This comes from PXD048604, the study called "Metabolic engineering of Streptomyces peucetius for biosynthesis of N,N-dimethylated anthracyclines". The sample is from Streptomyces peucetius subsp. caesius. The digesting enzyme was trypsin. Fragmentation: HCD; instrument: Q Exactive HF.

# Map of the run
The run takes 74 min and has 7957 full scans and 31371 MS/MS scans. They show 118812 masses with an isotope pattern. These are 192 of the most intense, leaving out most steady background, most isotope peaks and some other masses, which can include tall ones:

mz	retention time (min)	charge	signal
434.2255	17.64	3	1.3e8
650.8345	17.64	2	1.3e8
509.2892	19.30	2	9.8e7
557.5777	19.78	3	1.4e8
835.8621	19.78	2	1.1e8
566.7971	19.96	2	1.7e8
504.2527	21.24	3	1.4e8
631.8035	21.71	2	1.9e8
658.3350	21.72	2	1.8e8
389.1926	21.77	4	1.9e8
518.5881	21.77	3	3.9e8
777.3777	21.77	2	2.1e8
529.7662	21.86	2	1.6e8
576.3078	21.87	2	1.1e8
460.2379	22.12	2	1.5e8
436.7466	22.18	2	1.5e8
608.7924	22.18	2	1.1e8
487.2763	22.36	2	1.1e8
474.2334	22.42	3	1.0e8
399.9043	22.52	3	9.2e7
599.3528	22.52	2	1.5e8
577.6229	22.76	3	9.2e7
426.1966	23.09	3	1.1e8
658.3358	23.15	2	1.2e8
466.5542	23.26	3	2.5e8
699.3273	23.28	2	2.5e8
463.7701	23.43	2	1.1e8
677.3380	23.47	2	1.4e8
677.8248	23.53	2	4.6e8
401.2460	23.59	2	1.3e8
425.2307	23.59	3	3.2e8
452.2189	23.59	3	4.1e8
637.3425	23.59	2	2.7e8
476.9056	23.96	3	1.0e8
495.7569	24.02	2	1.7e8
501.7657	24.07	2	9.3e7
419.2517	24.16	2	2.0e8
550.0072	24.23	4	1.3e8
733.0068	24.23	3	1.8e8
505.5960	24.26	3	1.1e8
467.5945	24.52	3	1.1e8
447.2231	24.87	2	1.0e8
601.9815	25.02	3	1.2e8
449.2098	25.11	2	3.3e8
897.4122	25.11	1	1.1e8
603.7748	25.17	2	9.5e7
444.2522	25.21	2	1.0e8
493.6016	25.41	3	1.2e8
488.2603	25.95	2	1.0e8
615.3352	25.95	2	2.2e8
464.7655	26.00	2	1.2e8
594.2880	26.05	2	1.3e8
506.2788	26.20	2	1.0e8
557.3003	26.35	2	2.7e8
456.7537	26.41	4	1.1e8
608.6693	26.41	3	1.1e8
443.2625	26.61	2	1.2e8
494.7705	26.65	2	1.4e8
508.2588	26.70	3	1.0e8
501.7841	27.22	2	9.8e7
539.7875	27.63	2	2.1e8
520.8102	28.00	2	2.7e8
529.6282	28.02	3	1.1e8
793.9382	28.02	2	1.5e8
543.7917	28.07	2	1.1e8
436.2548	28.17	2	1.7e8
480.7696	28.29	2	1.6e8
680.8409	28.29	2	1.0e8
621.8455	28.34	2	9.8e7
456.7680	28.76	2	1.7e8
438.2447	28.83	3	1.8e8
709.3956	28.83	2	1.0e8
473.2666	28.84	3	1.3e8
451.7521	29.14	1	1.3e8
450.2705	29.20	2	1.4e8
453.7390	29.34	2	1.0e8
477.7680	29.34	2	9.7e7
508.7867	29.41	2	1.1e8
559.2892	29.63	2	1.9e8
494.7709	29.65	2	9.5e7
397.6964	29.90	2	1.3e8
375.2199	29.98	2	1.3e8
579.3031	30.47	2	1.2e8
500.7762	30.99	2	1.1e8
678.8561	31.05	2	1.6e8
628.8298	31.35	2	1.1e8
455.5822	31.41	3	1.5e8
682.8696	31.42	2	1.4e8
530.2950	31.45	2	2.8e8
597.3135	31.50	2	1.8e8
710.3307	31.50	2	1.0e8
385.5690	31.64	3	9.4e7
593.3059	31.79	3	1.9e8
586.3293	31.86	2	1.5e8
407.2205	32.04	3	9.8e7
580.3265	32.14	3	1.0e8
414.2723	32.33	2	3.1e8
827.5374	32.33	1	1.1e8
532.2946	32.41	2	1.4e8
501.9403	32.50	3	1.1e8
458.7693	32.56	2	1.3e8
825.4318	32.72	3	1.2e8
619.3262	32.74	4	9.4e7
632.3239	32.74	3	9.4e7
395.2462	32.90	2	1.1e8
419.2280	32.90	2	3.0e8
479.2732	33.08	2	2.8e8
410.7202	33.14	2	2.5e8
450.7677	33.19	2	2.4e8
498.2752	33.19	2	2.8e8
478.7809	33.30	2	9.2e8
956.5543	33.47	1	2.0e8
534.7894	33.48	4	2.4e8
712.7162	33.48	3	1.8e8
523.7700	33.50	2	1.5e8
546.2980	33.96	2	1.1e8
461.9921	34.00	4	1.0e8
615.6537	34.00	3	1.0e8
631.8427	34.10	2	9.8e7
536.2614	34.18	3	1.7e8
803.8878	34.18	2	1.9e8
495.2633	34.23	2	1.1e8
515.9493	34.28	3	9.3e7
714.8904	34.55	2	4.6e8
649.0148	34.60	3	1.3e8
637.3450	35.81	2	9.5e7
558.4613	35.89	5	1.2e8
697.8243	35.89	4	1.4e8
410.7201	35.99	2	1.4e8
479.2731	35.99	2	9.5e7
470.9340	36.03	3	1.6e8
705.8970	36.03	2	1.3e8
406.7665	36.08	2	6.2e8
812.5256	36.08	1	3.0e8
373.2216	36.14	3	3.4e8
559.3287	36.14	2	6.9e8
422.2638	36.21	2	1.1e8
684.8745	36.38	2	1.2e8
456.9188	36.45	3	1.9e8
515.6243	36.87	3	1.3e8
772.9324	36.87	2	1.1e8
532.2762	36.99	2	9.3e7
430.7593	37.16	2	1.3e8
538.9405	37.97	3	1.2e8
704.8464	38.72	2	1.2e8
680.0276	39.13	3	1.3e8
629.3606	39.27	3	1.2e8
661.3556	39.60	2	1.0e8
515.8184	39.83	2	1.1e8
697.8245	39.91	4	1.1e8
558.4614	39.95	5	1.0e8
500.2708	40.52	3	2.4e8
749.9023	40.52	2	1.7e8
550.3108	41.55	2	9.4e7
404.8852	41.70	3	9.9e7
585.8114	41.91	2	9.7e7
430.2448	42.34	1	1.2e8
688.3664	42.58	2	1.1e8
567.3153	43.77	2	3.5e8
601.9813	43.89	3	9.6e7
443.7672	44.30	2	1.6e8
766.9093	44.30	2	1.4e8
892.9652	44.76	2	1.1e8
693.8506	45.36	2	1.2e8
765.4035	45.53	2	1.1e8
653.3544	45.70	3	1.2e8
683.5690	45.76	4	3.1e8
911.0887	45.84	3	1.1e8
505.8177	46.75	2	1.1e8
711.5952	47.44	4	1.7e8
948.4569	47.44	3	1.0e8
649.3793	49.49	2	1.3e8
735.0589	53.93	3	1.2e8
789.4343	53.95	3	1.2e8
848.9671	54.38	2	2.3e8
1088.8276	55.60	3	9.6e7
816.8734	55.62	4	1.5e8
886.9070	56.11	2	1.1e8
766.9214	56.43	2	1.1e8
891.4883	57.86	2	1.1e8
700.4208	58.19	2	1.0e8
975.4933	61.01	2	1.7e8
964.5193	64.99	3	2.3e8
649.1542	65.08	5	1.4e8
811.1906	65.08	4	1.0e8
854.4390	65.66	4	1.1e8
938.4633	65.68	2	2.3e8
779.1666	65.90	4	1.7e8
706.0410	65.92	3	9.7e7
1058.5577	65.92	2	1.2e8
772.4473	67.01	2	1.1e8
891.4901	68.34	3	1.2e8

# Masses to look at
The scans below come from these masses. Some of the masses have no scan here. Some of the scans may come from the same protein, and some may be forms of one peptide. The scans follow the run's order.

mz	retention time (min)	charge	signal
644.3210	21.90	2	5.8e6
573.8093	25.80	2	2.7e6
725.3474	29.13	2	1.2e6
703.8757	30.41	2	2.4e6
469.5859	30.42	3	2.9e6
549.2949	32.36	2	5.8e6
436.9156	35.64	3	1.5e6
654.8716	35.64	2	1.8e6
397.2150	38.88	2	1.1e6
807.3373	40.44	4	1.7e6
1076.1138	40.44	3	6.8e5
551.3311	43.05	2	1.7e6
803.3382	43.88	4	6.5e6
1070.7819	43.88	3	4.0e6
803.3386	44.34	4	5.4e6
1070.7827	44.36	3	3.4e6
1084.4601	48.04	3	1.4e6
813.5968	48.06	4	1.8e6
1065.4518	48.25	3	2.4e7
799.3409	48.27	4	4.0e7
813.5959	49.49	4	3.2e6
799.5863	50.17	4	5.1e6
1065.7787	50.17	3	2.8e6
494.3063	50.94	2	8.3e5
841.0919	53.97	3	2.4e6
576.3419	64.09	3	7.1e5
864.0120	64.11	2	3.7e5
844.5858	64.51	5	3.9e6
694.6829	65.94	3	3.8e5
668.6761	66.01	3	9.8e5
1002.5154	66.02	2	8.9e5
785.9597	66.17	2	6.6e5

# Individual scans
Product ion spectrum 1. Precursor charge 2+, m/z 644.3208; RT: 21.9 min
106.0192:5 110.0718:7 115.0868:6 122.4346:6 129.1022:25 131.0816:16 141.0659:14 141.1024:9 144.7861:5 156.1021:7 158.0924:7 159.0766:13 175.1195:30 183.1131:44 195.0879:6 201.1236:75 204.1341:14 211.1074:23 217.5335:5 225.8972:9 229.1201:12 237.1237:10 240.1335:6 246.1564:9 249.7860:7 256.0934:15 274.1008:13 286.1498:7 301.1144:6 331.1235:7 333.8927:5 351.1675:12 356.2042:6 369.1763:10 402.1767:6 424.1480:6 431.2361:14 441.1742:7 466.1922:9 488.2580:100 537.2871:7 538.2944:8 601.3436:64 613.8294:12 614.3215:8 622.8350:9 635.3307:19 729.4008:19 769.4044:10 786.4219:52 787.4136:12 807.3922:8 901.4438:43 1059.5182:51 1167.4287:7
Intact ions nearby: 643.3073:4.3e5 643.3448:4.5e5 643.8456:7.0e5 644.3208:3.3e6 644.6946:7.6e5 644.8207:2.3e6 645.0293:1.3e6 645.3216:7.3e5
Matched peaks:
* 175.12 = y1
* 246.16 = y2
* 431.24 = y4
* 488.26 = y5
* 601.34 = y6
* 729.40 = y7
* 786.42 = y8
* 901.44 = y9
* 1059.52 = y11
* 229.12 = b2
* 158.09 = y1-NH3
* 356.20 = y3-H2O
* 211.11 = b2-H2O
* 369.18 = b4-H2O
* 201.12 = a2
* 131.08 = internal GT-CO
* 141.07 = internal GT-H2O
* 159.08 = internal GT
* 301.11 = internal DGQ
* 331.12 = internal GTDG
Suggested sequence: EVGTDGQLGGQAR
Conf.: 99%
From: histidine kinase (OGH68_27195, A0ABY6IFS0)

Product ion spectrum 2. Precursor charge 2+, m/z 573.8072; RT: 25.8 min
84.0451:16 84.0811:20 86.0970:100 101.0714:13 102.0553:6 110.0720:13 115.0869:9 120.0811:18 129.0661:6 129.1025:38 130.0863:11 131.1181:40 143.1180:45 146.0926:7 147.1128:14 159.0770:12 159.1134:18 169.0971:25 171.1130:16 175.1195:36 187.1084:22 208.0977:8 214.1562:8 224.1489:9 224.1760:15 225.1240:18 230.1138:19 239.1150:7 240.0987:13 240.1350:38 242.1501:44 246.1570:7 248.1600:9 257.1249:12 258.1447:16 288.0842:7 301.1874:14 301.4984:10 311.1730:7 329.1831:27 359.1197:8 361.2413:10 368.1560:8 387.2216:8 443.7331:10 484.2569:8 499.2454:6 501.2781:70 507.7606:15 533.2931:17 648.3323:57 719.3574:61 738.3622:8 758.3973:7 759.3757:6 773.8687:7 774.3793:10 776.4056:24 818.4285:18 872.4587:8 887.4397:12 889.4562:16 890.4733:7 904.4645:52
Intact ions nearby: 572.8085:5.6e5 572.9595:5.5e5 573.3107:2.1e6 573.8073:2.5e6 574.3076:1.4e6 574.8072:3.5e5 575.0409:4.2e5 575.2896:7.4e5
Matched peaks:
* 147.11 = y1
* 248.16 = y2
* 361.24 = y3
* 533.29 = y5
* 648.33 = y6
* 719.36 = y7
* 818.43 = y8
* 889.46 = y9
* 187.11 = b2
* 258.14 = b3
* 329.18 = b4
* 129.10 = y1-H2O
* 130.09 = y1-NH3
* 169.10 = b2-H2O
* 240.14 = b3-H2O
* 311.17 = b4-H2O
* 159.11 = a2
* 301.19 = a4
* 230.11 = internal SAA
* 242.15 = internal AAV
* 288.08 = internal N[+0.9840]GD
* 359.12 = internal AN[+0.9840]GD
* 84.08 = K-NH3 immonium
* 86.10 = L/I immonium
Suggested sequence: VSAAVAN[+0.9840]GDLTK
Conf.: 98%
From: histidine kinase (OGH68_27195, A0ABY6IFS0)

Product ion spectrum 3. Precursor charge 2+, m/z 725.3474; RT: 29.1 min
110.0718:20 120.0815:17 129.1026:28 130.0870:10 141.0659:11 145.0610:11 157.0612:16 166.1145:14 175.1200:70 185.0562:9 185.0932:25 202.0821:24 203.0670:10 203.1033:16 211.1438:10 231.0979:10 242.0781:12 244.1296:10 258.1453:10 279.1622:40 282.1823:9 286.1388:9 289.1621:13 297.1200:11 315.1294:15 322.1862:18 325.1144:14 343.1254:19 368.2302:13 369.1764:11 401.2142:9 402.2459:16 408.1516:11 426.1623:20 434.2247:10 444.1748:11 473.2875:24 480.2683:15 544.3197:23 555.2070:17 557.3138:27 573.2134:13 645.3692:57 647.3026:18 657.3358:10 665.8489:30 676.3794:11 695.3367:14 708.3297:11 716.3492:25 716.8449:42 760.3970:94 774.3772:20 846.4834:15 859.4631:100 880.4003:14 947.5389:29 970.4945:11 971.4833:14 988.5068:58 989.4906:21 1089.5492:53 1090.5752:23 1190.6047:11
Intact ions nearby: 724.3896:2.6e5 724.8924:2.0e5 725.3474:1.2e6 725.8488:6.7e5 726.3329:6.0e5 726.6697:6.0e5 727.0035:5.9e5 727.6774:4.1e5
Matched peaks:
* 175.12 = y1
* 289.16 = y2
* 402.25 = y3
* 473.29 = y4
* 544.32 = y5
* 645.37 = y6
* 760.40 = y7
* 859.46 = y8
* 988.51 = y9
* 1089.55 = y10
* 1190.60 = y11
* 203.07 = b2
* 970.49 = y9-H2O
* 971.48 = y9-NH3
* 185.06 = b2-H2O
* 242.08 = b3-H2O
* 343.13 = b4-H2O
* 444.17 = b5-H2O
* 573.21 = b6-H2O
* 716.35 = p-H2O^2
* 185.09 = internal TT-H2O
* 203.10 = internal TT
* 231.10 = internal TE
* 244.13 = internal TAA
* 716.84 = p-H2O^2 isotope
Suggested sequence: SN[+0.9840]GTTEVDTAALNR
Conf.: 98%
From: histidine kinase (OGH68_27195, A0ABY6IFS0)

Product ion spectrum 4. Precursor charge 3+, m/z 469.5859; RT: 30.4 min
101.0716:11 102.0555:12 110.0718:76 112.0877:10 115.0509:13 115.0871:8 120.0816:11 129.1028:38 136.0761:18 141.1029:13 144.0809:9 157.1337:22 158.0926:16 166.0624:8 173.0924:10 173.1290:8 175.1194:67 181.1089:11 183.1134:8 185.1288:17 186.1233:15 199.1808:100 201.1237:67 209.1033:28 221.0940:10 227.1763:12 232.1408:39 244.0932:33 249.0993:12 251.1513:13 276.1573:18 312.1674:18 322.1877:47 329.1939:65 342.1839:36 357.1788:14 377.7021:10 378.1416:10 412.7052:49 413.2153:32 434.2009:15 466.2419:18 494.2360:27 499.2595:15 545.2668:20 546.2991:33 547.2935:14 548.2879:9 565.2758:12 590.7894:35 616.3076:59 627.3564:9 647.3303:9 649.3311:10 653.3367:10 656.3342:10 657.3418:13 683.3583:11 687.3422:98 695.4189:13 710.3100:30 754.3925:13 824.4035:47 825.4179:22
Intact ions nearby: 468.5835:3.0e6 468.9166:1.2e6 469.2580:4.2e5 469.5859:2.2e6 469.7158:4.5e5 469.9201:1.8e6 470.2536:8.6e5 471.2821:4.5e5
Matched peaks:
* 175.12 = y1
* 232.14 = y2
* 329.19 = y3
* 545.27 = y5
* 616.31 = y6
* 687.34 = y7
* 824.40 = y8
* 412.71 = y8^2
* 590.79 = y12^2
* 647.33 = y13^2
* 227.18 = b2
* 158.09 = y1-NH3
* 312.17 = y3-NH3
* 199.18 = a2
* 115.05 = internal GG
* 181.11 = internal HA-CO
* 209.10 = internal HA
* 244.09 = internal GGE
* 251.15 = internal IH
* 322.19 = internal IHA
* 357.18 = internal LGGE
* 102.06 = E immonium
* 110.07 = H immonium
* 112.09 = R-NH3 immonium
Suggested sequence: LLGGEIHAASEPGR
Conf.: 99%
From: histidine kinase (OGH68_27195, A0ABY6IFS0)

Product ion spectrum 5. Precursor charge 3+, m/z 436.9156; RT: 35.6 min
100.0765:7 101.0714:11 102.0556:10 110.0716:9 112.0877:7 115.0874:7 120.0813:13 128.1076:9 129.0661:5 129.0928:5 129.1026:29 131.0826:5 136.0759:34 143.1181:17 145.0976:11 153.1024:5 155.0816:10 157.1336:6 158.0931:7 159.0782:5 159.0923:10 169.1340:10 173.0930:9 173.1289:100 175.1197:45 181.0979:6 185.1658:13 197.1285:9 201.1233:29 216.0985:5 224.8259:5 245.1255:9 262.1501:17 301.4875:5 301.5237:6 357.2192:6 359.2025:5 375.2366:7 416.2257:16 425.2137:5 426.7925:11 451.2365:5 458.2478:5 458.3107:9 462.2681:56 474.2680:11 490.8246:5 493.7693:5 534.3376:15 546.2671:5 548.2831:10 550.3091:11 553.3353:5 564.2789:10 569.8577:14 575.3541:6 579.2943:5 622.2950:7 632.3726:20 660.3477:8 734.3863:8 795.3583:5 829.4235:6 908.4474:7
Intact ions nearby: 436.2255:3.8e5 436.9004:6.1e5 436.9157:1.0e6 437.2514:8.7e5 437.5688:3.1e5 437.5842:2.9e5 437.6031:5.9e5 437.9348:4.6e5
Matched peaks:
* 175.12 = y1
* 262.15 = y2
* 375.24 = y3
* 462.27 = y4
* 575.35 = y5
* 632.37 = y6
* 564.28 = b6
* 734.39 = b8
* 158.09 = y1-NH3
* 245.13 = y2-NH3
* 546.27 = b6-H2O
* 216.10 = internal GGT
* 112.09 = R-NH3 immonium
* 136.08 = Y immonium
Suggested sequence: KYGGTGLGLSISR
Conf.: 99%
From: histidine kinase (OGH68_27195, A0ABY6IFS0)

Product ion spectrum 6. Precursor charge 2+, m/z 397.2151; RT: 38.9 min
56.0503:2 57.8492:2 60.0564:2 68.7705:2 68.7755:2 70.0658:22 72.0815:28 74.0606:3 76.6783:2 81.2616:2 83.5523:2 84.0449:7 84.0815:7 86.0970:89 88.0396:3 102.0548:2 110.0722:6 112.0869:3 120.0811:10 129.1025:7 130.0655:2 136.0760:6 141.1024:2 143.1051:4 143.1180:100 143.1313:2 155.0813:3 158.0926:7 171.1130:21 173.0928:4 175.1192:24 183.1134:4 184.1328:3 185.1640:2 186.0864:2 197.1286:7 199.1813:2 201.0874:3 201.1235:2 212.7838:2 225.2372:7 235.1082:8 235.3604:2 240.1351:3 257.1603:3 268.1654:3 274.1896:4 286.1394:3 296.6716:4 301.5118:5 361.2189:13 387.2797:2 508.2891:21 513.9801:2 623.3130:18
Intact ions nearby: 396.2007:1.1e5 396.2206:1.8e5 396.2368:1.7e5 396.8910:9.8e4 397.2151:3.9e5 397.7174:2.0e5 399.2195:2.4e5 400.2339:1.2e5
Matched peaks:
* 175.12 = y1
* 274.19 = y2
* 361.22 = y3
* 508.29 = y4
* 623.31 = y5
* 171.11 = b2
* 286.14 = b3
* 158.09 = y1-NH3
* 257.16 = y2-NH3
* 143.12 = a2
* 235.11 = internal FS
* 72.08 = V immonium
* 86.10 = L/I immonium
* 88.04 = D immonium
* 112.09 = R-NH3 immonium
* 120.08 = F immonium
Suggested sequence: GLDFSVR
Conf.: 99%
From: histidine kinase (OGH68_27195, A0ABY6IFS0)

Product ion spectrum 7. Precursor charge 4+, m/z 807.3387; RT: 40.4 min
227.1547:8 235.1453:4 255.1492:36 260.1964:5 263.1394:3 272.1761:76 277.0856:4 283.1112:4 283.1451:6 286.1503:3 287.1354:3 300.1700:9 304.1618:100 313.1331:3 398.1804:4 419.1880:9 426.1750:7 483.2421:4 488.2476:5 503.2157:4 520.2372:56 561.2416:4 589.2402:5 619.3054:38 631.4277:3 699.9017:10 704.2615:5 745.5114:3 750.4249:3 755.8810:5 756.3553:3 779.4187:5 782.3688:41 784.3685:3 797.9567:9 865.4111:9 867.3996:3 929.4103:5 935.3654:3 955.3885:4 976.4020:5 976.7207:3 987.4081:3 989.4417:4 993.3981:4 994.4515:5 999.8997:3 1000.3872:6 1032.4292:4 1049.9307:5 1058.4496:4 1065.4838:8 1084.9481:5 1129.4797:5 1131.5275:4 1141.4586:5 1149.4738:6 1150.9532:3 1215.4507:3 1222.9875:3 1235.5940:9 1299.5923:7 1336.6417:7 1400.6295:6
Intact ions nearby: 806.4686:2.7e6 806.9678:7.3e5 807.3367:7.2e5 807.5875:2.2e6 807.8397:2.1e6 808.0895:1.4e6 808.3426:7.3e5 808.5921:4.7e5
Matched peaks:
* 304.16 = y2
* 419.19 = y3
* 520.24 = y4
* 619.31 = y5
* 782.37 = y6
* 929.41 = y7
* 1058.45 = y8
* 1129.48 = y9
* 1299.59 = y11
* 1400.63 = y12
* 1032.43 = y17^2
* 976.40 = y24^3
* 300.17 = b2
* 1084.95 = b18^2
* 1149.47 = b19^2
* 1222.99 = b20^2
* 286.15 = y2-H2O
* 287.14 = y2-NH3
* 503.22 = y4-NH3
* 865.41 = y7-CH4SO
* 994.45 = y8-CH4SO
* 1065.48 = y9-CH4SO
* 1235.59 = y11-CH4SO
* 1336.64 = y12-CH4SO
* 272.18 = a2
* 235.15 = internal YV-CO
* 263.14 = internal YV
* 277.09 = internal EM[+15.9949]
* 426.18 = internal SSNH
Suggested sequence: WISSNHYDC[+57.0215]SYEM[+15.9949]HTGLAEM[+15.9949]YVTDER
Conf.: 90%

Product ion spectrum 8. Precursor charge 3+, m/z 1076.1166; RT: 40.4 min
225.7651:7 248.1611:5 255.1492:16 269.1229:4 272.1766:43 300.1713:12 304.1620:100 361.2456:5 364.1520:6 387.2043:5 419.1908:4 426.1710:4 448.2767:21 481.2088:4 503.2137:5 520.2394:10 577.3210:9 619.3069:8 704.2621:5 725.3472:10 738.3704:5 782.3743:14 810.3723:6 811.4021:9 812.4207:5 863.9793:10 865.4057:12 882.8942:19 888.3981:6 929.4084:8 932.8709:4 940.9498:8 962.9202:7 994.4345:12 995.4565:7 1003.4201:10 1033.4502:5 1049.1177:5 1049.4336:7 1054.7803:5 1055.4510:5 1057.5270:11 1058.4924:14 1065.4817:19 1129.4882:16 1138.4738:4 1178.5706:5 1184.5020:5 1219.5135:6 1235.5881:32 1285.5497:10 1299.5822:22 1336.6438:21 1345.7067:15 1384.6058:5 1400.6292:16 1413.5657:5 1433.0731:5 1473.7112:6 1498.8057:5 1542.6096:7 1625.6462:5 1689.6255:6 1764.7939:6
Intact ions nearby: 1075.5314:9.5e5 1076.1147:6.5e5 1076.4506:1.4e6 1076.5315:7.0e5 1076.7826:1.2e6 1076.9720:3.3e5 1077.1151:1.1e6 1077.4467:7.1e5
The same neutral mass as scan 7, in a different charge state and at about the same time. The peaks in common include scan 7's y3, y4, y5, y6, y7, y9, y11 and y12.
Matched peaks:
* 304.16 = y2
* 419.19 = y3
* 520.24 = y4
* 619.31 = y5
* 782.37 = y6
* 929.41 = y7
* 1129.49 = y9
* 1299.58 = y11
* 1400.63 = y12
* 300.17 = b2
* 387.20 = b3
* 725.35 = b6
* 888.40 = b7
* 1003.42 = b8
* 1413.57 = b11
* 1542.61 = b12
* 1689.63 = b13
* 1049.43 = b17^2
* 503.21 = y4-NH3
* 865.41 = y7-CH4SO
* 1178.57 = y10-CH4SO
* 1235.59 = y11-CH4SO
* 1336.64 = y12-CH4SO
* 1473.71 = y13-CH4SO
* 1625.65 = b13-CH4SO
* 272.18 = a2
* 1054.78 = p-CH4SO^3
Suggested sequence: WISSNHYDC[+57.0215]SYEM[+15.9949]HTGLAEM[+15.9949]YVTDER
Conf.: 99%

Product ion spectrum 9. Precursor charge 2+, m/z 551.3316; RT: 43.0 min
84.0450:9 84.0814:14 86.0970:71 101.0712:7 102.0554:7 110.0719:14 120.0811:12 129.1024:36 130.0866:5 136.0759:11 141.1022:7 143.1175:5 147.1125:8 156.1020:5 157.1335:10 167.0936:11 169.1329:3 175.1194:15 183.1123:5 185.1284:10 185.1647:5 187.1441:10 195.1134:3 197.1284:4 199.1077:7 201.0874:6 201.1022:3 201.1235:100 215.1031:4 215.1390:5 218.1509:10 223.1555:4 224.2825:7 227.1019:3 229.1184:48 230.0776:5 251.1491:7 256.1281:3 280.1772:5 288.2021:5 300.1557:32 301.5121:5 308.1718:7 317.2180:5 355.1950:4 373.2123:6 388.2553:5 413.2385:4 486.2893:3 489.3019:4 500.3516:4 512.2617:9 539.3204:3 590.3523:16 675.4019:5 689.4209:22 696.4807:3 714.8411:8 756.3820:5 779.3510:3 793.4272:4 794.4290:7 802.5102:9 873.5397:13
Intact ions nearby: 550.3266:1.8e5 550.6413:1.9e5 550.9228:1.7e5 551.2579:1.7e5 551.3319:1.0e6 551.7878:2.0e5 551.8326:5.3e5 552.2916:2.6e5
Matched peaks:
* 147.11 = y1
* 218.15 = y2
* 317.22 = y3
* 388.26 = y4
* 489.30 = y5
* 590.35 = y6
* 689.42 = y7
* 802.51 = y8
* 873.54 = y9
* 229.12 = b2
* 300.16 = b3
* 413.24 = b4
* 129.10 = y1-H2O
* 130.09 = y1-NH3
* 201.12 = a2
* 157.13 = internal IA-CO
* 185.13 = internal IA
* 84.08 = K-NH3 immonium
* 86.10 = L/I immonium
Suggested sequence: DIALVTTAVAK
Conf.: 99%
From: histidine kinase (OGH68_27195, A0ABY6IFS0)

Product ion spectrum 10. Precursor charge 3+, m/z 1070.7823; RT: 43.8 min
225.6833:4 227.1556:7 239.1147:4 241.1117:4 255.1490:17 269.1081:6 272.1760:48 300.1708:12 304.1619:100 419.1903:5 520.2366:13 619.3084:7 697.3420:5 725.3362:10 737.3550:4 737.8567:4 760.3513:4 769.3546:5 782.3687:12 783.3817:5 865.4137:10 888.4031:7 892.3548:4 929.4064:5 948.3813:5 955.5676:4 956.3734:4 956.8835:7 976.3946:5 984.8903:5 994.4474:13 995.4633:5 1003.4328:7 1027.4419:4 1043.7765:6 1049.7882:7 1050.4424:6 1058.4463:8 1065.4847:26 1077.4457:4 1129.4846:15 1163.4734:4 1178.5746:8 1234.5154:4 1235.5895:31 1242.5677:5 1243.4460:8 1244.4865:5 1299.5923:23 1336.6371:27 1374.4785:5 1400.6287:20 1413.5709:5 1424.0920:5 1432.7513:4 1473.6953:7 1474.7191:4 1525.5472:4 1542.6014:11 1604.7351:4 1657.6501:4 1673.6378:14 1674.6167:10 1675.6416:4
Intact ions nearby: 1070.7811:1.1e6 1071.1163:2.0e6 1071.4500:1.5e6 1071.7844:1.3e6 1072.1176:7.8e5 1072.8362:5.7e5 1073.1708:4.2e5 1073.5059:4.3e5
Against scan 7, the neutral mass is about 16.00 Da lighter. The peaks in common include scan 7's y4, y5, y6, y7, y8, y9, y11 and y12.
Matched peaks:
* 304.16 = y2
* 419.19 = y3
* 520.24 = y4
* 619.31 = y5
* 782.37 = y6
* 929.41 = y7
* 1058.45 = y8
* 1129.48 = y9
* 1242.57 = y10
* 1299.59 = y11
* 1400.63 = y12
* 769.35 = y13^2
* 300.17 = b2
* 725.34 = b6
* 888.40 = b7
* 1003.43 = b8
* 1163.47 = b9
* 1413.57 = b11
* 1542.60 = b12
* 1673.64 = b13
* 956.37 = b15^2
* 984.89 = b16^2
* 994.45 = y8-CH4SO
* 1065.48 = y9-CH4SO
* 1178.57 = y10-CH4SO
* 1235.59 = y11-CH4SO
* 1336.64 = y12-CH4SO
* 1473.70 = y13-CH4SO
* 737.36 = y13-CH4SO^2
* 760.35 = y13-H2O^2
* 1604.74 = y14-CH4SO
* 272.18 = a2
* 697.34 = a6
* 239.11 = internal HT
* 241.11 = internal MH-CO
* 269.11 = internal MH
* 737.86 = y13-CH4SO^2 isotope
* 956.88 = b15^2 isotope
Suggested sequence: WISSNHYDC[+57.0215]SYEMHTGLAEM[+15.9949]YVTDER
Conf.: 99%

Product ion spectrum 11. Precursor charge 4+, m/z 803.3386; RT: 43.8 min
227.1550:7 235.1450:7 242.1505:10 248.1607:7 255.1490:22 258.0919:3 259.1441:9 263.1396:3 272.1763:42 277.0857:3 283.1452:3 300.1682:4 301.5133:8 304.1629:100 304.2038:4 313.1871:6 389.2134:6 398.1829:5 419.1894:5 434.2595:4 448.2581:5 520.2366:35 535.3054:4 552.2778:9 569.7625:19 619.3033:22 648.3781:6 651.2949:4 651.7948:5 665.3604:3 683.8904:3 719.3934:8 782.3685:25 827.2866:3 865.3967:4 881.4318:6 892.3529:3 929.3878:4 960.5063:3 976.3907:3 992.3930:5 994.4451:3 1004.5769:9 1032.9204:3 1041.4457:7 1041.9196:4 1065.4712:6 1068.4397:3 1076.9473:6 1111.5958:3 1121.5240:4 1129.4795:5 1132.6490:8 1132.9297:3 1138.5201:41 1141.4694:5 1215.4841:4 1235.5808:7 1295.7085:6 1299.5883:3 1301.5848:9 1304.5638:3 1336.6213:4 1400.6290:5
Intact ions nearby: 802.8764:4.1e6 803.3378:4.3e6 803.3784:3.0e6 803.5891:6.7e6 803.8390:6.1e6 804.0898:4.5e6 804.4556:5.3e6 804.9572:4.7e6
Same neutral mass as scan 10, at another charge and at about the same time. The peaks in common include scan 10's y3, y4, y5, y6, y7, y9, y11 and y12.
Matched peaks:
* 304.16 = y2
* 419.19 = y3
* 520.24 = y4
* 619.30 = y5
* 782.37 = y6
* 929.39 = y7
* 1129.48 = y9
* 1299.59 = y11
* 1400.63 = y12
* 300.17 = b2
* 1041.45 = b17^2
* 1076.95 = b18^2
* 1141.47 = b19^2
* 994.45 = y8-CH4SO
* 976.39 = b16-NH3^2
* 1032.92 = b17-NH3^2
* 1068.44 = b18-NH3^2
* 272.18 = a2
* 235.15 = internal YV-CO
* 242.15 = internal GLA
* 263.14 = internal YV
* 277.09 = internal EM[+15.9949]
Suggested sequence: WISSNHYDC[+57.0215]SYEMHTGLAEM[+15.9949]YVTDER
Conf.: 90%
Apparently also in the isolation window: GFVYPC[+57.0215]SEIYGGQK [z=2] - y4 389.21, y5 552.28, y6 665.36, y8 881.43, y10 1138.52, y11 1301.58

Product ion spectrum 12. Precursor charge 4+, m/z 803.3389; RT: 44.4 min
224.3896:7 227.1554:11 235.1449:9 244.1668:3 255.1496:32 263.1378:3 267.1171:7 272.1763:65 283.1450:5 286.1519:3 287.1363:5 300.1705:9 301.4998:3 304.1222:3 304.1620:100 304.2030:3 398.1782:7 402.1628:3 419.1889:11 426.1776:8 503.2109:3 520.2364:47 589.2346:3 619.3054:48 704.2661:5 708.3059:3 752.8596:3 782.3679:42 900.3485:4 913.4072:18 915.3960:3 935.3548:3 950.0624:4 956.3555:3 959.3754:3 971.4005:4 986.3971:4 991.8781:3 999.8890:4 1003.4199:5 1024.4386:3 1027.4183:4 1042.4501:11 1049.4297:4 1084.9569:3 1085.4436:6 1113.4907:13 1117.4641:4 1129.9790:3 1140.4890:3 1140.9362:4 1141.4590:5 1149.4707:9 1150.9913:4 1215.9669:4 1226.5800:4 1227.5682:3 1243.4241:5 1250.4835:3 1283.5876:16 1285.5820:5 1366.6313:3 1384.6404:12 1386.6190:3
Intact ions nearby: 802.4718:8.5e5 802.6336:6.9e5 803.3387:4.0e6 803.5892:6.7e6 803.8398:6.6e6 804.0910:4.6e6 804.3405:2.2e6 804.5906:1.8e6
Same precursor as scan 11. A modification may sit on another residue here, which would move the fragments between the two sites. Shared peaks include scan 11's b2, y2, y3, y4, y5 and y6.
Matched peaks:
* 304.16 = y2
* 419.19 = y3
* 520.24 = y4
* 619.31 = y5
* 782.37 = y6
* 913.41 = y7
* 1042.45 = y8
* 1113.49 = y9
* 1226.58 = y10
* 1283.59 = y11
* 1384.64 = y12
* 1024.44 = y17^2
* 300.17 = b2
* 1003.42 = b8
* 1250.48 = b10
* 1049.43 = b17^2
* 1149.47 = b19^2
* 286.15 = y2-H2O
* 287.14 = y2-NH3
* 402.16 = y3-NH3
* 503.21 = y4-NH3
* 1366.63 = y12-H2O
* 708.31 = b6-NH3
* 986.40 = b8-NH3
* 272.18 = a2
* 235.14 = internal YV-CO
* 263.14 = internal YV
Suggested sequence: WISSNHYDC[+57.0215]SYEM[+15.9949]HTGLAEMYVTDER
Conf.: 99%

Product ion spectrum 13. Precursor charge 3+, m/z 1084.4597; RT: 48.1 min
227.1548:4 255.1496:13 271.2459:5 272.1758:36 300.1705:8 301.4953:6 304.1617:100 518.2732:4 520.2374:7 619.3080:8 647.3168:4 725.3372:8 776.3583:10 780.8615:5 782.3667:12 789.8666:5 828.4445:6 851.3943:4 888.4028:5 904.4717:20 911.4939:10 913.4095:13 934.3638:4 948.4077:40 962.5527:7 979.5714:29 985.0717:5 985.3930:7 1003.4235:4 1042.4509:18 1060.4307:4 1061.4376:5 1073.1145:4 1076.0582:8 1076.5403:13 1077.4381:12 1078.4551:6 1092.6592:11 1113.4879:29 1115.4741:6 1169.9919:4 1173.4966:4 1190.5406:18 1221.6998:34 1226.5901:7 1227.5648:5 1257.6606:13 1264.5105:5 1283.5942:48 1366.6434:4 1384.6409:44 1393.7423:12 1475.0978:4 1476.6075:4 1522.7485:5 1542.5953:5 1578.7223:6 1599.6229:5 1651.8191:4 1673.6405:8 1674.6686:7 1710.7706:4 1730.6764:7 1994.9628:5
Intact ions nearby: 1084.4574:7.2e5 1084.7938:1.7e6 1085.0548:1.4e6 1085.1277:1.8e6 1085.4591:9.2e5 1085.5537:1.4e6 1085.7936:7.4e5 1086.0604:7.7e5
Relative to scan 8, the neutral mass is about 25.03 Da heavier. The peaks in common include that scan's b6, b7, b8, b12, y2, y4, y5 and y6.
Matched peaks:
* 304.16 = y2
* 520.24 = y4
* 619.31 = y5
* 782.37 = y6
* 913.41 = y7
* 1042.45 = y8
* 1113.49 = y9
* 1283.59 = y11
* 1384.64 = y12
* 1578.72 = y13
* 789.87 = y13^2
* 1476.61 = y24^2
* 300.17 = b2
* 725.34 = b6
* 888.40 = b7
* 1003.42 = b8
* 1542.60 = b12
* 1673.64 = b13
* 934.36 = b14^2
* 1366.64 = y12-H2O
* 780.86 = y13-H2O^2
* 272.18 = a2
* 1078.46 = p-H2O^3
Suggested sequence: WISSNHYDC[+57.0215]SYEMH[+57.0215]TGLAEMYVTDER
Conf.: 90%

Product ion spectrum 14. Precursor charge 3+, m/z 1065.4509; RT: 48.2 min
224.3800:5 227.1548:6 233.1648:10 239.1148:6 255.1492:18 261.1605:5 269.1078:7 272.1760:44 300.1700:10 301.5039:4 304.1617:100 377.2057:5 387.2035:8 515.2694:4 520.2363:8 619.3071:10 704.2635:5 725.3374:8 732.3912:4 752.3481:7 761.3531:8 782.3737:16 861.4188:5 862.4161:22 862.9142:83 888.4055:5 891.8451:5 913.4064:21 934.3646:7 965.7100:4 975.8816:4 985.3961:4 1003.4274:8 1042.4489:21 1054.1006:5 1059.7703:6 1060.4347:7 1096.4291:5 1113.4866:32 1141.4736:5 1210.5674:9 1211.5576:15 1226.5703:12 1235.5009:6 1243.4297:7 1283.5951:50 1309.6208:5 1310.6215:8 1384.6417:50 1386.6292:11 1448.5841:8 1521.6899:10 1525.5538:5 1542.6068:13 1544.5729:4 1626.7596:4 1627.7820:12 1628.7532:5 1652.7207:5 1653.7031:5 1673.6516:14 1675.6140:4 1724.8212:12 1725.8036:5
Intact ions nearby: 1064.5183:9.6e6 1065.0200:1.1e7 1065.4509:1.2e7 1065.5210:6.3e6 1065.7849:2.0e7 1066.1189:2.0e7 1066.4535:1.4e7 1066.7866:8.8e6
Against scan 13, the neutral mass is about 57.03 Da lighter. Shared peaks include scan 13's y4, y5, y6, y7, y8, y9, y11 and y12. Shifted by that mass, divided by the ion's charge: that scan's y13 to 1521.69, y13^2 to 761.35.
Matched peaks:
* 304.16 = y2
* 520.24 = y4
* 619.31 = y5
* 782.37 = y6
* 913.41 = y7
* 1042.45 = y8
* 1113.49 = y9
* 1226.57 = y10
* 1283.60 = y11
* 1384.64 = y12
* 1521.69 = y13
* 761.35 = y13^2
* 1652.72 = y14
* 1235.50 = y20^2
* 300.17 = b2
* 387.20 = b3
* 725.34 = b6
* 888.41 = b7
* 1003.43 = b8
* 1542.61 = b12
* 1673.65 = b13
* 1141.47 = b19^2
* 752.35 = y13-H2O^2
* 1525.55 = b12-NH3
* 975.88 = b16-H2O^2
* 272.18 = a2
* 1059.77 = p-NH3^3
* 239.11 = internal HT
* 269.11 = internal MH
Suggested sequence: WISSNHYDC[+57.0215]SYEMHTGLAEMYVTDER
Conf.: 99%
Apparently also in the isolation window: LFGSPPGYVGYEEGGQLTEK [z=2] - b2 261.16, y3 377.21, y7 732.39, y12 1309.62, y15 1626.76

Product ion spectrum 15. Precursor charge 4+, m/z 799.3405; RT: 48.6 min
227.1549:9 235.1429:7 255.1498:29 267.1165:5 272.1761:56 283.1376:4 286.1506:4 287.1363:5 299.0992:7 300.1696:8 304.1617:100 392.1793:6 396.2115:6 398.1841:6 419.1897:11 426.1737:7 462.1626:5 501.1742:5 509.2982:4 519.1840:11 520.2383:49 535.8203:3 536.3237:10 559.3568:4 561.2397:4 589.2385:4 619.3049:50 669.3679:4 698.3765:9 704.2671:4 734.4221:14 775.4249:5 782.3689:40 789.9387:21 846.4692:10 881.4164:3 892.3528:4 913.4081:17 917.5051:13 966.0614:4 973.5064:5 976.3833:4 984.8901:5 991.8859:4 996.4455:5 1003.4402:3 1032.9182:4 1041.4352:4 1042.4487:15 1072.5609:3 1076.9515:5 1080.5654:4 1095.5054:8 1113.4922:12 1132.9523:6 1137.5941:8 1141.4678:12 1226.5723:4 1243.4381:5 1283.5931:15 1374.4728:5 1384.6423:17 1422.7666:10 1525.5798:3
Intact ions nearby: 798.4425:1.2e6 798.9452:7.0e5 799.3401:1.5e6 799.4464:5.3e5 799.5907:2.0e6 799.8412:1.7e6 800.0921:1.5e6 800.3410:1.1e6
Same neutral mass as scan 14, in a different charge state and at about the same time. Shared peaks include scan 14's y5, y6, y7, y8, y9, y10, y11 and y12.
Matched peaks:
* 304.16 = y2
* 419.19 = y3
* 520.24 = y4
* 619.30 = y5
* 782.37 = y6
* 913.41 = y7
* 1042.45 = y8
* 1113.49 = y9
* 1226.57 = y10
* 1283.59 = y11
* 1384.64 = y12
* 300.17 = b2
* 1003.44 = b8
* 984.89 = b16^2
* 1041.44 = b17^2
* 1076.95 = b18^2
* 1141.47 = b19^2
* 286.15 = y2-H2O
* 287.14 = y2-NH3
* 1525.58 = b12-NH3
* 976.38 = b16-NH3^2
* 1032.92 = b17-NH3^2
* 1132.95 = b19-NH3^2
* 272.18 = a2
* 426.17 = internal SSNH
Suggested sequence: WISSNHYDC[+57.0215]SYEMHTGLAEMYVTDER
Conf.: 99%

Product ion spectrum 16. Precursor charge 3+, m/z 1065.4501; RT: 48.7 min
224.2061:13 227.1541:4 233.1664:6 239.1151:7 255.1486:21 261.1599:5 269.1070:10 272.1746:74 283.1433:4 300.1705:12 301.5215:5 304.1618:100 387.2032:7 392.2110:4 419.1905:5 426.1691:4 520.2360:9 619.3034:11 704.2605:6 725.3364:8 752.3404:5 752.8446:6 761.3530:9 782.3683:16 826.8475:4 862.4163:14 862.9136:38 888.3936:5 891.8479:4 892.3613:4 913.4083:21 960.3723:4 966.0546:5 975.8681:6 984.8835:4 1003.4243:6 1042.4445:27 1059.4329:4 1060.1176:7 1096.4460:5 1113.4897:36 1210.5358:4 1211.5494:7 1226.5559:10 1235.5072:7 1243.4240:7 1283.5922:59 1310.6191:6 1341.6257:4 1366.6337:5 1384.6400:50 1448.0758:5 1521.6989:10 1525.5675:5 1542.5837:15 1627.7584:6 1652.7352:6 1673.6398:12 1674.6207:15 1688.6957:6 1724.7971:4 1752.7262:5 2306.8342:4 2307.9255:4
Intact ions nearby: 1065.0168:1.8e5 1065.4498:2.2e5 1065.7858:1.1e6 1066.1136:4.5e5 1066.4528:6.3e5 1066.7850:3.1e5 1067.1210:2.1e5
Same precursor as scan 14. The peaks in common include that scan's y8, y9, y11, y12, y13, y13^2, y14 and y20^2.
Matched peaks:
* 304.16 = y2
* 419.19 = y3
* 520.24 = y4
* 619.30 = y5
* 782.37 = y6
* 913.41 = y7
* 1042.44 = y8
* 1113.49 = y9
* 1283.59 = y11
* 1384.64 = y12
* 1521.70 = y13
* 761.35 = y13^2
* 1652.74 = y14
* 1096.45 = y18^2
* 1235.51 = y20^2
* 1448.08 = y24^2
* 300.17 = b2
* 387.20 = b3
* 725.34 = b6
* 888.39 = b7
* 1003.42 = b8
* 1542.58 = b12
* 1673.64 = b13
* 984.88 = b16^2
* 1366.63 = y12-H2O
* 752.34 = y13-H2O^2
* 752.84 = y13-NH3^2
* 1525.57 = b12-NH3
* 975.87 = b16-H2O^2
* 272.17 = a2
* 1059.43 = p-H2O^3
* 239.12 = internal HT
* 269.11 = internal MH
Suggested sequence: WISSNHYDC[+57.0215]SYEMHTGLAEMYVTDER
Conf.: 99%

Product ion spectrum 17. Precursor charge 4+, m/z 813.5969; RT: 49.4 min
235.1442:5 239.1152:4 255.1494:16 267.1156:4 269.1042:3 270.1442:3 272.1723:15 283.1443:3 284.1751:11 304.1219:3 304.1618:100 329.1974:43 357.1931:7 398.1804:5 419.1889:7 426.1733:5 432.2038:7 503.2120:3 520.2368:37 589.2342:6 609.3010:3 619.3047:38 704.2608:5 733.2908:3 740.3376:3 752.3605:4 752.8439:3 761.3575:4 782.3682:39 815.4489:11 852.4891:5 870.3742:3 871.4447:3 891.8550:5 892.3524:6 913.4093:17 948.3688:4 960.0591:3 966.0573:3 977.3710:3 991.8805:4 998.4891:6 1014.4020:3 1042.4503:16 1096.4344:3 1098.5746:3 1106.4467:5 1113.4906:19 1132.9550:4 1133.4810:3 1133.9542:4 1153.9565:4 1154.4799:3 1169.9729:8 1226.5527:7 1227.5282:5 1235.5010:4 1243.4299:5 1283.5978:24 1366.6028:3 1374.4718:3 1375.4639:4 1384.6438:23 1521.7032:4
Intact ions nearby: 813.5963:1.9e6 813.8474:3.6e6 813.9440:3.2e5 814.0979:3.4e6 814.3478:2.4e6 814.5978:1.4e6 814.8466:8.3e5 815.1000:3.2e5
Same neutral mass as scan 13, in a different charge state. A modification may sit on another residue here, which would move the fragments between the two sites. Shared peaks include scan 13's y2, y4, y5, y7, y8, y9, y11 and y12.
Matched peaks:
* 304.16 = y2
* 419.19 = y3
* 520.24 = y4
* 619.30 = y5
* 913.41 = y7
* 1042.45 = y8
* 1113.49 = y9
* 1283.60 = y11
* 1384.64 = y12
* 1521.70 = y13
* 761.36 = y13^2
* 357.19 = b2
* 1169.97 = b19^2
* 1235.50 = b20^2
* 503.21 = y4-NH3
* 752.84 = y13-NH3^2
* 329.20 = a2
* 239.12 = internal HT
* 426.17 = internal SSNH
Suggested sequence: [+57.0215]-WISSNHYDC[+57.0215]SYEMHTGLAEMYVTDER
Conf.: 70%
Alternatives: none of these, 30%

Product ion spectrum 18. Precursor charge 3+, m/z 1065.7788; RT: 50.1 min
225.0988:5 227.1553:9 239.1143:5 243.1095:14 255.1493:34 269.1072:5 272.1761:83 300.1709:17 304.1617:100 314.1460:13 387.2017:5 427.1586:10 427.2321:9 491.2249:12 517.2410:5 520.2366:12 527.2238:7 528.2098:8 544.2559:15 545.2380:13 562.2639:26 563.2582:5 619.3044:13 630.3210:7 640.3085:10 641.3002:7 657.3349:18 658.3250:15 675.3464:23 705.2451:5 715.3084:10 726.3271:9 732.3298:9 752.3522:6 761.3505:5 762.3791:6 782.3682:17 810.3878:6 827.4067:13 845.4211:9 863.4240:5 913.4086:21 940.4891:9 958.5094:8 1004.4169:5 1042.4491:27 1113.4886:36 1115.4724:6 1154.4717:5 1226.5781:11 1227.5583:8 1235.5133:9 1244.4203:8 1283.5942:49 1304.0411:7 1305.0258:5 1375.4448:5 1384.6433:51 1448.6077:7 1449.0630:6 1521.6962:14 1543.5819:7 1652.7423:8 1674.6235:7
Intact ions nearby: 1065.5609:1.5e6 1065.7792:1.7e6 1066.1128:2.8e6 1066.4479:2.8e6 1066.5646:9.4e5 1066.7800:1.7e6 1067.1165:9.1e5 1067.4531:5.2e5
Against scan 15, the neutral mass is about 0.98 Da heavier. The peaks in common include scan 15's y5, y6, y7, y8, y9, y10, y11 and y12. Moved by the same mass: that scan's b8 to 1004.42.
Matched peaks:
* 304.16 = y2
* 520.24 = y4
* 619.30 = y5
* 782.37 = y6
* 913.41 = y7
* 1042.45 = y8
* 1113.49 = y9
* 1226.58 = y10
* 1283.59 = y11
* 1384.64 = y12
* 1521.70 = y13
* 761.35 = y13^2
* 1652.74 = y14
* 1235.51 = y20^2
* 1304.04 = y21^2
* 300.17 = b2
* 387.20 = b3
* 726.33 = b6
* 1004.42 = b8
* 1543.58 = b12
* 1674.62 = b13
* 752.35 = y13-H2O^2
* 272.18 = a2
* 239.11 = internal HT
* 269.11 = internal MH
* 427.16 = internal SSN[+0.9840]H
Suggested sequence: WISSN[+0.9840]HYDC[+57.0215]SYEMHTGLAEMYVTDER
Conf.: 95%

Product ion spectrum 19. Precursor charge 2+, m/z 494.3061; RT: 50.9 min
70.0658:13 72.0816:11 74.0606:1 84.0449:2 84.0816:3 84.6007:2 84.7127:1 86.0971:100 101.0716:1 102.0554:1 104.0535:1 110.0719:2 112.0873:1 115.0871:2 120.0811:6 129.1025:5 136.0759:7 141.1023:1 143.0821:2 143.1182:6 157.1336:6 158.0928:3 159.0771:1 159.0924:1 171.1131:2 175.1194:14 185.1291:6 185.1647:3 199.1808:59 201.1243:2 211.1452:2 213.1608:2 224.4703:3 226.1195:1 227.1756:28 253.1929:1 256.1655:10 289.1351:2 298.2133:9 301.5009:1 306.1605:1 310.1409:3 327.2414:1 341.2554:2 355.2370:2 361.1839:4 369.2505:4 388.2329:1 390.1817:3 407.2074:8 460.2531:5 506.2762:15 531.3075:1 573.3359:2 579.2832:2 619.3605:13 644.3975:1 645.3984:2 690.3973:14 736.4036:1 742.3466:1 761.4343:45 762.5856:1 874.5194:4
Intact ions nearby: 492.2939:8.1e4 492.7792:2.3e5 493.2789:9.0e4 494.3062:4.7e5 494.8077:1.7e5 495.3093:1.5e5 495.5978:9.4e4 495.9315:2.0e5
Matched peaks:
* 175.12 = y1
* 306.16 = y2
* 407.21 = y3
* 506.28 = y4
* 619.36 = y5
* 690.40 = y6
* 761.43 = y7
* 874.52 = y8
* 227.18 = b2
* 298.21 = b3
* 369.25 = b4
* 158.09 = y1-NH3
* 289.14 = y2-NH3
* 390.18 = y3-NH3
* 199.18 = a2
* 341.26 = a4
* 115.09 = internal AA-CO
* 143.08 = internal AA
* 157.13 = internal LA-CO
* 185.13 = internal LA
* 185.16 = internal LV-CO
* 201.12 = internal VT
* 213.16 = internal LV
* 256.17 = internal LAA
* 355.24 = internal AALV
* 72.08 = V immonium
* 74.06 = T immonium
* 86.10 = L/I immonium
* 104.05 = M immonium
* 112.09 = R-NH3 immonium
Suggested sequence: LLAALVTMR
Conf.: 99%
From: histidine kinase (OGH68_27195, A0ABY6IFS0)

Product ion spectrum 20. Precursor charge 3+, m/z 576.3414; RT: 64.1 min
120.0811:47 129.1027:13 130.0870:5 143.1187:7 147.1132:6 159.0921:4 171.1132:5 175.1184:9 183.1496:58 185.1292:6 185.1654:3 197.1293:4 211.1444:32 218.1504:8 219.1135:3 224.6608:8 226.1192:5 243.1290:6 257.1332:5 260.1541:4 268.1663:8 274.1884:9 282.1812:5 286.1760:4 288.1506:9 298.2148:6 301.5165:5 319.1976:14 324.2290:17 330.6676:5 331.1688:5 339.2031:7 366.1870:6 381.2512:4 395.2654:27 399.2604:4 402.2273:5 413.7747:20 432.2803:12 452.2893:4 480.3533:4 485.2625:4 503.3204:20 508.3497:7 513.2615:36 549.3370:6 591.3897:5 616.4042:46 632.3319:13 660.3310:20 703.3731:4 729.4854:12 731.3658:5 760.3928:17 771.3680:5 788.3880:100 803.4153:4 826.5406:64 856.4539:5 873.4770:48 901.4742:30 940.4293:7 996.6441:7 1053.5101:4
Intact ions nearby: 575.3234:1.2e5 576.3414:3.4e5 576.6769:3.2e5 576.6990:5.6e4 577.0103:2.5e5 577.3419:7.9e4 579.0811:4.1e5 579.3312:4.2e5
Matched peaks:
* 147.11 = y1
* 218.15 = y2
* 319.20 = y3
* 432.28 = y4
* 503.32 = y5
* 616.40 = y6
* 729.49 = y7
* 826.54 = y8
* 413.77 = y8^2
* 996.64 = y10
* 288.15 = b2
* 513.26 = b4
* 257.13 = b4^2
* 660.33 = b5
* 330.67 = b5^2
* 731.37 = b6
* 366.19 = b6^2
* 788.39 = b7
* 901.47 = b8
* 129.10 = y1-H2O
* 130.09 = y1-NH3
* 771.37 = b7-NH3
* 260.15 = a2
* 485.26 = a4
* 632.33 = a5
* 703.37 = a6
* 760.39 = a7
* 873.48 = a8
* 143.12 = internal GL-CO
* 171.11 = internal GL
* 183.15 = internal LP-CO
* 185.13 = internal IA
* 211.14 = internal LP
* 219.11 = internal FA
* 226.12 = internal PQ
* 268.17 = internal GLP
* 286.18 = internal ALT
* 298.21 = internal IIA
* 324.23 = internal LPI
* 339.20 = internal AGLP
* 381.25 = internal GLPI
* 395.27 = internal PIIA
* 399.26 = internal IALT
* 508.35 = internal PIIAL
* 120.08 = F immonium
Suggested sequence: RMPQFAGLPIIALTAK
Conf.: 99%
From: histidine kinase (OGH68_27195, A0ABY6IFS0)

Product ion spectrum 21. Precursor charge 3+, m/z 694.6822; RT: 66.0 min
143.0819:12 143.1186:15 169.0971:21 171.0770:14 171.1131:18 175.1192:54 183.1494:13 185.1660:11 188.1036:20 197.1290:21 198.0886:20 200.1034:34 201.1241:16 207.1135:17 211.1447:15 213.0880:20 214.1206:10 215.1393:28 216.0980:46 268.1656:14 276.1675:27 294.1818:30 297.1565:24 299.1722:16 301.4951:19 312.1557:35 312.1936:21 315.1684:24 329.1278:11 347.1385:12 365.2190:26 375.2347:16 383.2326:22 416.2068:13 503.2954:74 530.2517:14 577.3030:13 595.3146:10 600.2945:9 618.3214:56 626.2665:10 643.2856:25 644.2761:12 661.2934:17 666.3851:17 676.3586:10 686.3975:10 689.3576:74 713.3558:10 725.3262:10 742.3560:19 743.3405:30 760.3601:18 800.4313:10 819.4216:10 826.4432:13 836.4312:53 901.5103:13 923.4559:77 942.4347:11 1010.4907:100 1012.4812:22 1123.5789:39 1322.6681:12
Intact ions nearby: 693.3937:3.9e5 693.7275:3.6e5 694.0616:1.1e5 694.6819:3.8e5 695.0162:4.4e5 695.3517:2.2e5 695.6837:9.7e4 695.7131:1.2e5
Matched peaks:
* 175.12 = y1
* 276.17 = y2
* 375.23 = y3
* 503.30 = y4
* 618.32 = y5
* 689.36 = y6
* 836.43 = y7
* 923.46 = y8
* 1010.49 = y9
* 1123.58 = y10
* 1322.67 = y12
* 216.10 = b2
* 315.17 = b3
* 530.25 = b5
* 661.29 = b6
* 760.36 = b7
* 198.09 = b2-H2O
* 297.16 = b3-H2O
* 643.29 = b6-H2O
* 644.28 = b6-NH3
* 742.36 = b7-H2O
* 743.34 = b7-NH3
* 942.43 = b9-NH3
* 188.10 = a2
* 143.12 = internal VA-CO
* 171.11 = internal VA
* 200.10 = internal AQ
* 201.12 = internal TV
* 214.12 = internal VN
* 299.17 = internal VAQ
* 329.13 = internal NTM-H2O
* 347.14 = internal NTM
Suggested sequence: NTVNTMVAQLSSFADQVTR
Conf.: 99%
From: histidine kinase (OGH68_27195, A0ABY6IFS0)

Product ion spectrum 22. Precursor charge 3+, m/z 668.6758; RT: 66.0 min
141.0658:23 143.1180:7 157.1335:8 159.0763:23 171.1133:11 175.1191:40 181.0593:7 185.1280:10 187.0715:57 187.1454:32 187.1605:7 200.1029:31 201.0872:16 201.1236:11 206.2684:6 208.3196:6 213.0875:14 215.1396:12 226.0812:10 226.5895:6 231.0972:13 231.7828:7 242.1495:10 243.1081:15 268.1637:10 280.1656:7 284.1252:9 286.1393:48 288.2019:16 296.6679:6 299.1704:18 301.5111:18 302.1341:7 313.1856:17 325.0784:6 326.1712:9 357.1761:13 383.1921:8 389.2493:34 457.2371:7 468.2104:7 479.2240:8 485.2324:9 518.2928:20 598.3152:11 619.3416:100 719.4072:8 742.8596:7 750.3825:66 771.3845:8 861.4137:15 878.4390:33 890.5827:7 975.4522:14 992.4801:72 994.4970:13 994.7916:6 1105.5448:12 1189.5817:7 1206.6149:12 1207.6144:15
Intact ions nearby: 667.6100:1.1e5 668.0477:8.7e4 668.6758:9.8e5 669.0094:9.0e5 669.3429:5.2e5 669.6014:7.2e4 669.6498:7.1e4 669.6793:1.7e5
Matched peaks:
* 175.12 = y1
* 288.20 = y2
* 389.25 = y3
* 518.29 = y4
* 619.34 = y5
* 750.38 = y6
* 878.44 = y7
* 992.48 = y8
* 1206.61 = y10
* 187.07 = b2
* 286.14 = b3
* 357.18 = b4
* 485.23 = b5
* 598.32 = b6
* 861.41 = y7-NH3
* 975.45 = y8-NH3
* 1189.58 = y10-NH3
* 468.21 = b5-NH3
* 159.08 = a2
* 457.24 = a5
* 143.12 = internal VA-CO
* 157.13 = internal LA-CO
* 171.11 = internal VA
* 185.13 = internal LA
* 187.15 = internal TI-CO
* 200.10 = internal AQ
* 201.09 = internal AE
* 213.09 = internal ET-H2O
* 215.14 = internal TI
* 231.10 = internal ET
* 242.15 = internal QL
* 243.11 = internal NQ
* 284.13 = internal AET-H2O
* 299.17 = internal VAQ
* 302.13 = internal AET
* 313.19 = internal AQL
* 1207.61 = y10 isotope
Suggested sequence: GEVAQLAETINQMTETLR
Conf.: 99%
From: histidine kinase (OGH68_27195, A0ABY6IFS0)

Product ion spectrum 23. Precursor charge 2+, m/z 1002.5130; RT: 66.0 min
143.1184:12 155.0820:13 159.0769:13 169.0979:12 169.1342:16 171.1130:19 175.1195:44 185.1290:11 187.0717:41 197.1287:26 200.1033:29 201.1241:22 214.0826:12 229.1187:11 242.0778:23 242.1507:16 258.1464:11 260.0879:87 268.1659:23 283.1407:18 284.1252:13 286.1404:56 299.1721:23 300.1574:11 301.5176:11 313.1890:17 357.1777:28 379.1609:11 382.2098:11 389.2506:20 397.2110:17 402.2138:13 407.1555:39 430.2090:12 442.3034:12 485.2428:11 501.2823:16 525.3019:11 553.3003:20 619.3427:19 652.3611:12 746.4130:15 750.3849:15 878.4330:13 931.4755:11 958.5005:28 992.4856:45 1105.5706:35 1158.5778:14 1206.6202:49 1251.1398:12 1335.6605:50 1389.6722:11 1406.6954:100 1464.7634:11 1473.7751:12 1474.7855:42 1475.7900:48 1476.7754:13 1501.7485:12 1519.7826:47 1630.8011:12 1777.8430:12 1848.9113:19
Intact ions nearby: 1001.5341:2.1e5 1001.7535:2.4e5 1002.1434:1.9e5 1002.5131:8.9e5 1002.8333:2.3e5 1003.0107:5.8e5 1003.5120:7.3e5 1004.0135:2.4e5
The same neutral mass as scan 22, at another charge and at about the same time. Recurring here: that scan's b3, b4, y1, y3, y5, y6, y8 and y10.
Matched peaks:
* 175.12 = y1
* 389.25 = y3
* 619.34 = y5
* 750.38 = y6
* 992.49 = y8
* 1105.57 = y9
* 1206.62 = y10
* 1335.66 = y11
* 1406.70 = y12
* 1519.78 = y13
* 187.07 = b2
* 286.14 = b3
* 357.18 = b4
* 1389.67 = y12-NH3
* 1630.80 = y14-NH3
* 159.08 = a2
* 258.15 = a3
* 143.12 = internal VA-CO
* 171.11 = internal VA
* 185.13 = internal LA
* 200.10 = internal AQ
* 201.12 = internal EV-CO
* 229.12 = internal EV
* 242.15 = internal QL
* 299.17 = internal VAQ
* 300.16 = internal EVA
* 313.19 = internal AQL
Suggested sequence: GEVAQLAETINQMTETLR
Conf.: 99%
From: histidine kinase (OGH68_27195, A0ABY6IFS0)

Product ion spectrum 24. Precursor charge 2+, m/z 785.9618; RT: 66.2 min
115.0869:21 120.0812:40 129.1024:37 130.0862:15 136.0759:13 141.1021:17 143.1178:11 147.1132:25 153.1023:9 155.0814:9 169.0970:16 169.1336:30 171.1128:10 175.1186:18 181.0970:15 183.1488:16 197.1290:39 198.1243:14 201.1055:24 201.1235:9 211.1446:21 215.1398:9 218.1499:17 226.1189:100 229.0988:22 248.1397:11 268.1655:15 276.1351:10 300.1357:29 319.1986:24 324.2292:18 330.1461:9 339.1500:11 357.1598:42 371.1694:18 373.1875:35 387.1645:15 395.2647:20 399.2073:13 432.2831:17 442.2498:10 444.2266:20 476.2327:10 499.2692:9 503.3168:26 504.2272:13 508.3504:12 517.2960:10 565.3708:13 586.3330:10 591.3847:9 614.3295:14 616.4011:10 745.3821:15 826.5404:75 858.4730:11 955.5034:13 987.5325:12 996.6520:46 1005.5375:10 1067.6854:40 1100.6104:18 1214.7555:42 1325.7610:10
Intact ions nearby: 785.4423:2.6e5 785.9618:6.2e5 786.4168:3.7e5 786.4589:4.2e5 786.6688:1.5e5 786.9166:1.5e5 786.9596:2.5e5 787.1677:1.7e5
Against scan 20, the neutral mass is about 156.09 Da lighter. The peaks in common include that scan's y1, y2, y3, y4, y5, y6, y8 and y10. Shifted by that mass: scan 20's b4 to 357.16 (b3 here), b5 to 504.23 (b4 here), b8 to 745.38 (b7 here).
Matched peaks:
* 147.11 = y1
* 218.15 = y2
* 319.20 = y3
* 432.28 = y4
* 503.32 = y5
* 616.40 = y6
* 826.54 = y8
* 996.65 = y10
* 1067.69 = y11
* 1214.76 = y12
* 229.10 = b2
* 357.16 = b3
* 504.23 = b4
* 745.38 = b7
* 955.50 = b9
* 129.10 = y1-H2O
* 130.09 = y1-NH3
* 201.12 = y2-NH3
* 339.15 = b3-H2O
* 201.11 = a2
* 476.23 = a4
* 143.12 = internal GL-CO
* 171.11 = internal GL
* 183.15 = internal LP-CO
* 197.13 = internal LT-H2O
* 198.12 = internal PQ-CO
* 211.14 = internal LP
* 215.14 = internal LT
* 226.12 = internal PQ
* 248.14 = internal QF-CO
* 268.17 = internal GLP
* 276.14 = internal QF
* 324.23 = internal LPI
* 373.19 = internal PQF
* 395.26 = internal PIIA
* 444.23 = internal PQFA
* 508.35 = internal PIIAL
* 614.33 = internal PQFAGL
* 120.08 = F immonium
Suggested sequence: MPQFAGLPIIALTAK
Conf.: 90%
From: histidine kinase (OGH68_27195, A0ABY6IFS0)

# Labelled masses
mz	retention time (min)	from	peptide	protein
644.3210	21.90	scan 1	EVGTDGQLGGQAR	histidine kinase (A0ABY6IFS0)
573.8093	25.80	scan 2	VSAAVAN[+0.9840]GDLTK	histidine kinase (A0ABY6IFS0)
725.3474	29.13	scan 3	SN[+0.9840]GTTEVDTAALNR	histidine kinase (A0ABY6IFS0)
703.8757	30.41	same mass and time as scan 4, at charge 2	LLGGEIHAASEPGR	histidine kinase (A0ABY6IFS0)
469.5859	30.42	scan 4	LLGGEIHAASEPGR	histidine kinase (A0ABY6IFS0)
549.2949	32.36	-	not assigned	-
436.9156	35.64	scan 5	KYGGTGLGLSISR	histidine kinase (A0ABY6IFS0)
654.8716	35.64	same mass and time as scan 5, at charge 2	KYGGTGLGLSISR	histidine kinase (A0ABY6IFS0)
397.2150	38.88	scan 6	GLDFSVR	histidine kinase (A0ABY6IFS0)
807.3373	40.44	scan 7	WISSNHYDC[+57.0215]SYEM[+15.9949]HTGLAEM[+15.9949]YVTDER	-
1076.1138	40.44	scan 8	WISSNHYDC[+57.0215]SYEM[+15.9949]HTGLAEM[+15.9949]YVTDER	-
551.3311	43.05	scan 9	DIALVTTAVAK	histidine kinase (A0ABY6IFS0)
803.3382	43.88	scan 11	WISSNHYDC[+57.0215]SYEMHTGLAEM[+15.9949]YVTDER	-
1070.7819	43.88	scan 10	WISSNHYDC[+57.0215]SYEMHTGLAEM[+15.9949]YVTDER	-
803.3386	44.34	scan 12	WISSNHYDC[+57.0215]SYEM[+15.9949]HTGLAEMYVTDER	-
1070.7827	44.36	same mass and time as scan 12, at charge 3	WISSNHYDC[+57.0215]SYEM[+15.9949]HTGLAEMYVTDER	-
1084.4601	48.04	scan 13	WISSNHYDC[+57.0215]SYEMH[+57.0215]TGLAEMYVTDER	-
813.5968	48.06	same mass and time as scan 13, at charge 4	WISSNHYDC[+57.0215]SYEMH[+57.0215]TGLAEMYVTDER	-
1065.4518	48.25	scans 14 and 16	WISSNHYDC[+57.0215]SYEMHTGLAEMYVTDER	-
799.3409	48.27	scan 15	WISSNHYDC[+57.0215]SYEMHTGLAEMYVTDER	-
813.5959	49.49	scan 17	[+57.0215]-WISSNHYDC[+57.0215]SYEMHTGLAEMYVTDER (uncertain)	-
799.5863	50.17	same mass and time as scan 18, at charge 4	WISSN[+0.9840]HYDC[+57.0215]SYEMHTGLAEMYVTDER	-
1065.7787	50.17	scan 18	WISSN[+0.9840]HYDC[+57.0215]SYEMHTGLAEMYVTDER	-
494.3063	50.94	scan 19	LLAALVTMR	histidine kinase (A0ABY6IFS0)
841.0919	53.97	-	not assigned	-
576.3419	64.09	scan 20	RMPQFAGLPIIALTAK	histidine kinase (A0ABY6IFS0)
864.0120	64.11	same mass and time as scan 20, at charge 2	RMPQFAGLPIIALTAK	histidine kinase (A0ABY6IFS0)
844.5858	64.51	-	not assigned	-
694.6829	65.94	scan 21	NTVNTMVAQLSSFADQVTR	histidine kinase (A0ABY6IFS0)
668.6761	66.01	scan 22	GEVAQLAETINQMTETLR	histidine kinase (A0ABY6IFS0)
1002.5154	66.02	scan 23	GEVAQLAETINQMTETLR	histidine kinase (A0ABY6IFS0)
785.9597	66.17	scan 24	MPQFAGLPIIALTAK	histidine kinase (A0ABY6IFS0)

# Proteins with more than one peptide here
- Scans 1, 2, 3, 4, 5, 6, 9, 19, 20, 21, 22, 23 and 24: 12 peptides of histidine kinase (OGH68_27195, A0ABY6IFS0). These scans cover residues 21-43, 232-242, 347-364, 538-556, 880-891, 1020-1032, 1451-1457, 1559-1571, 1576-1589 and 1767-1782 of its 1820 residues.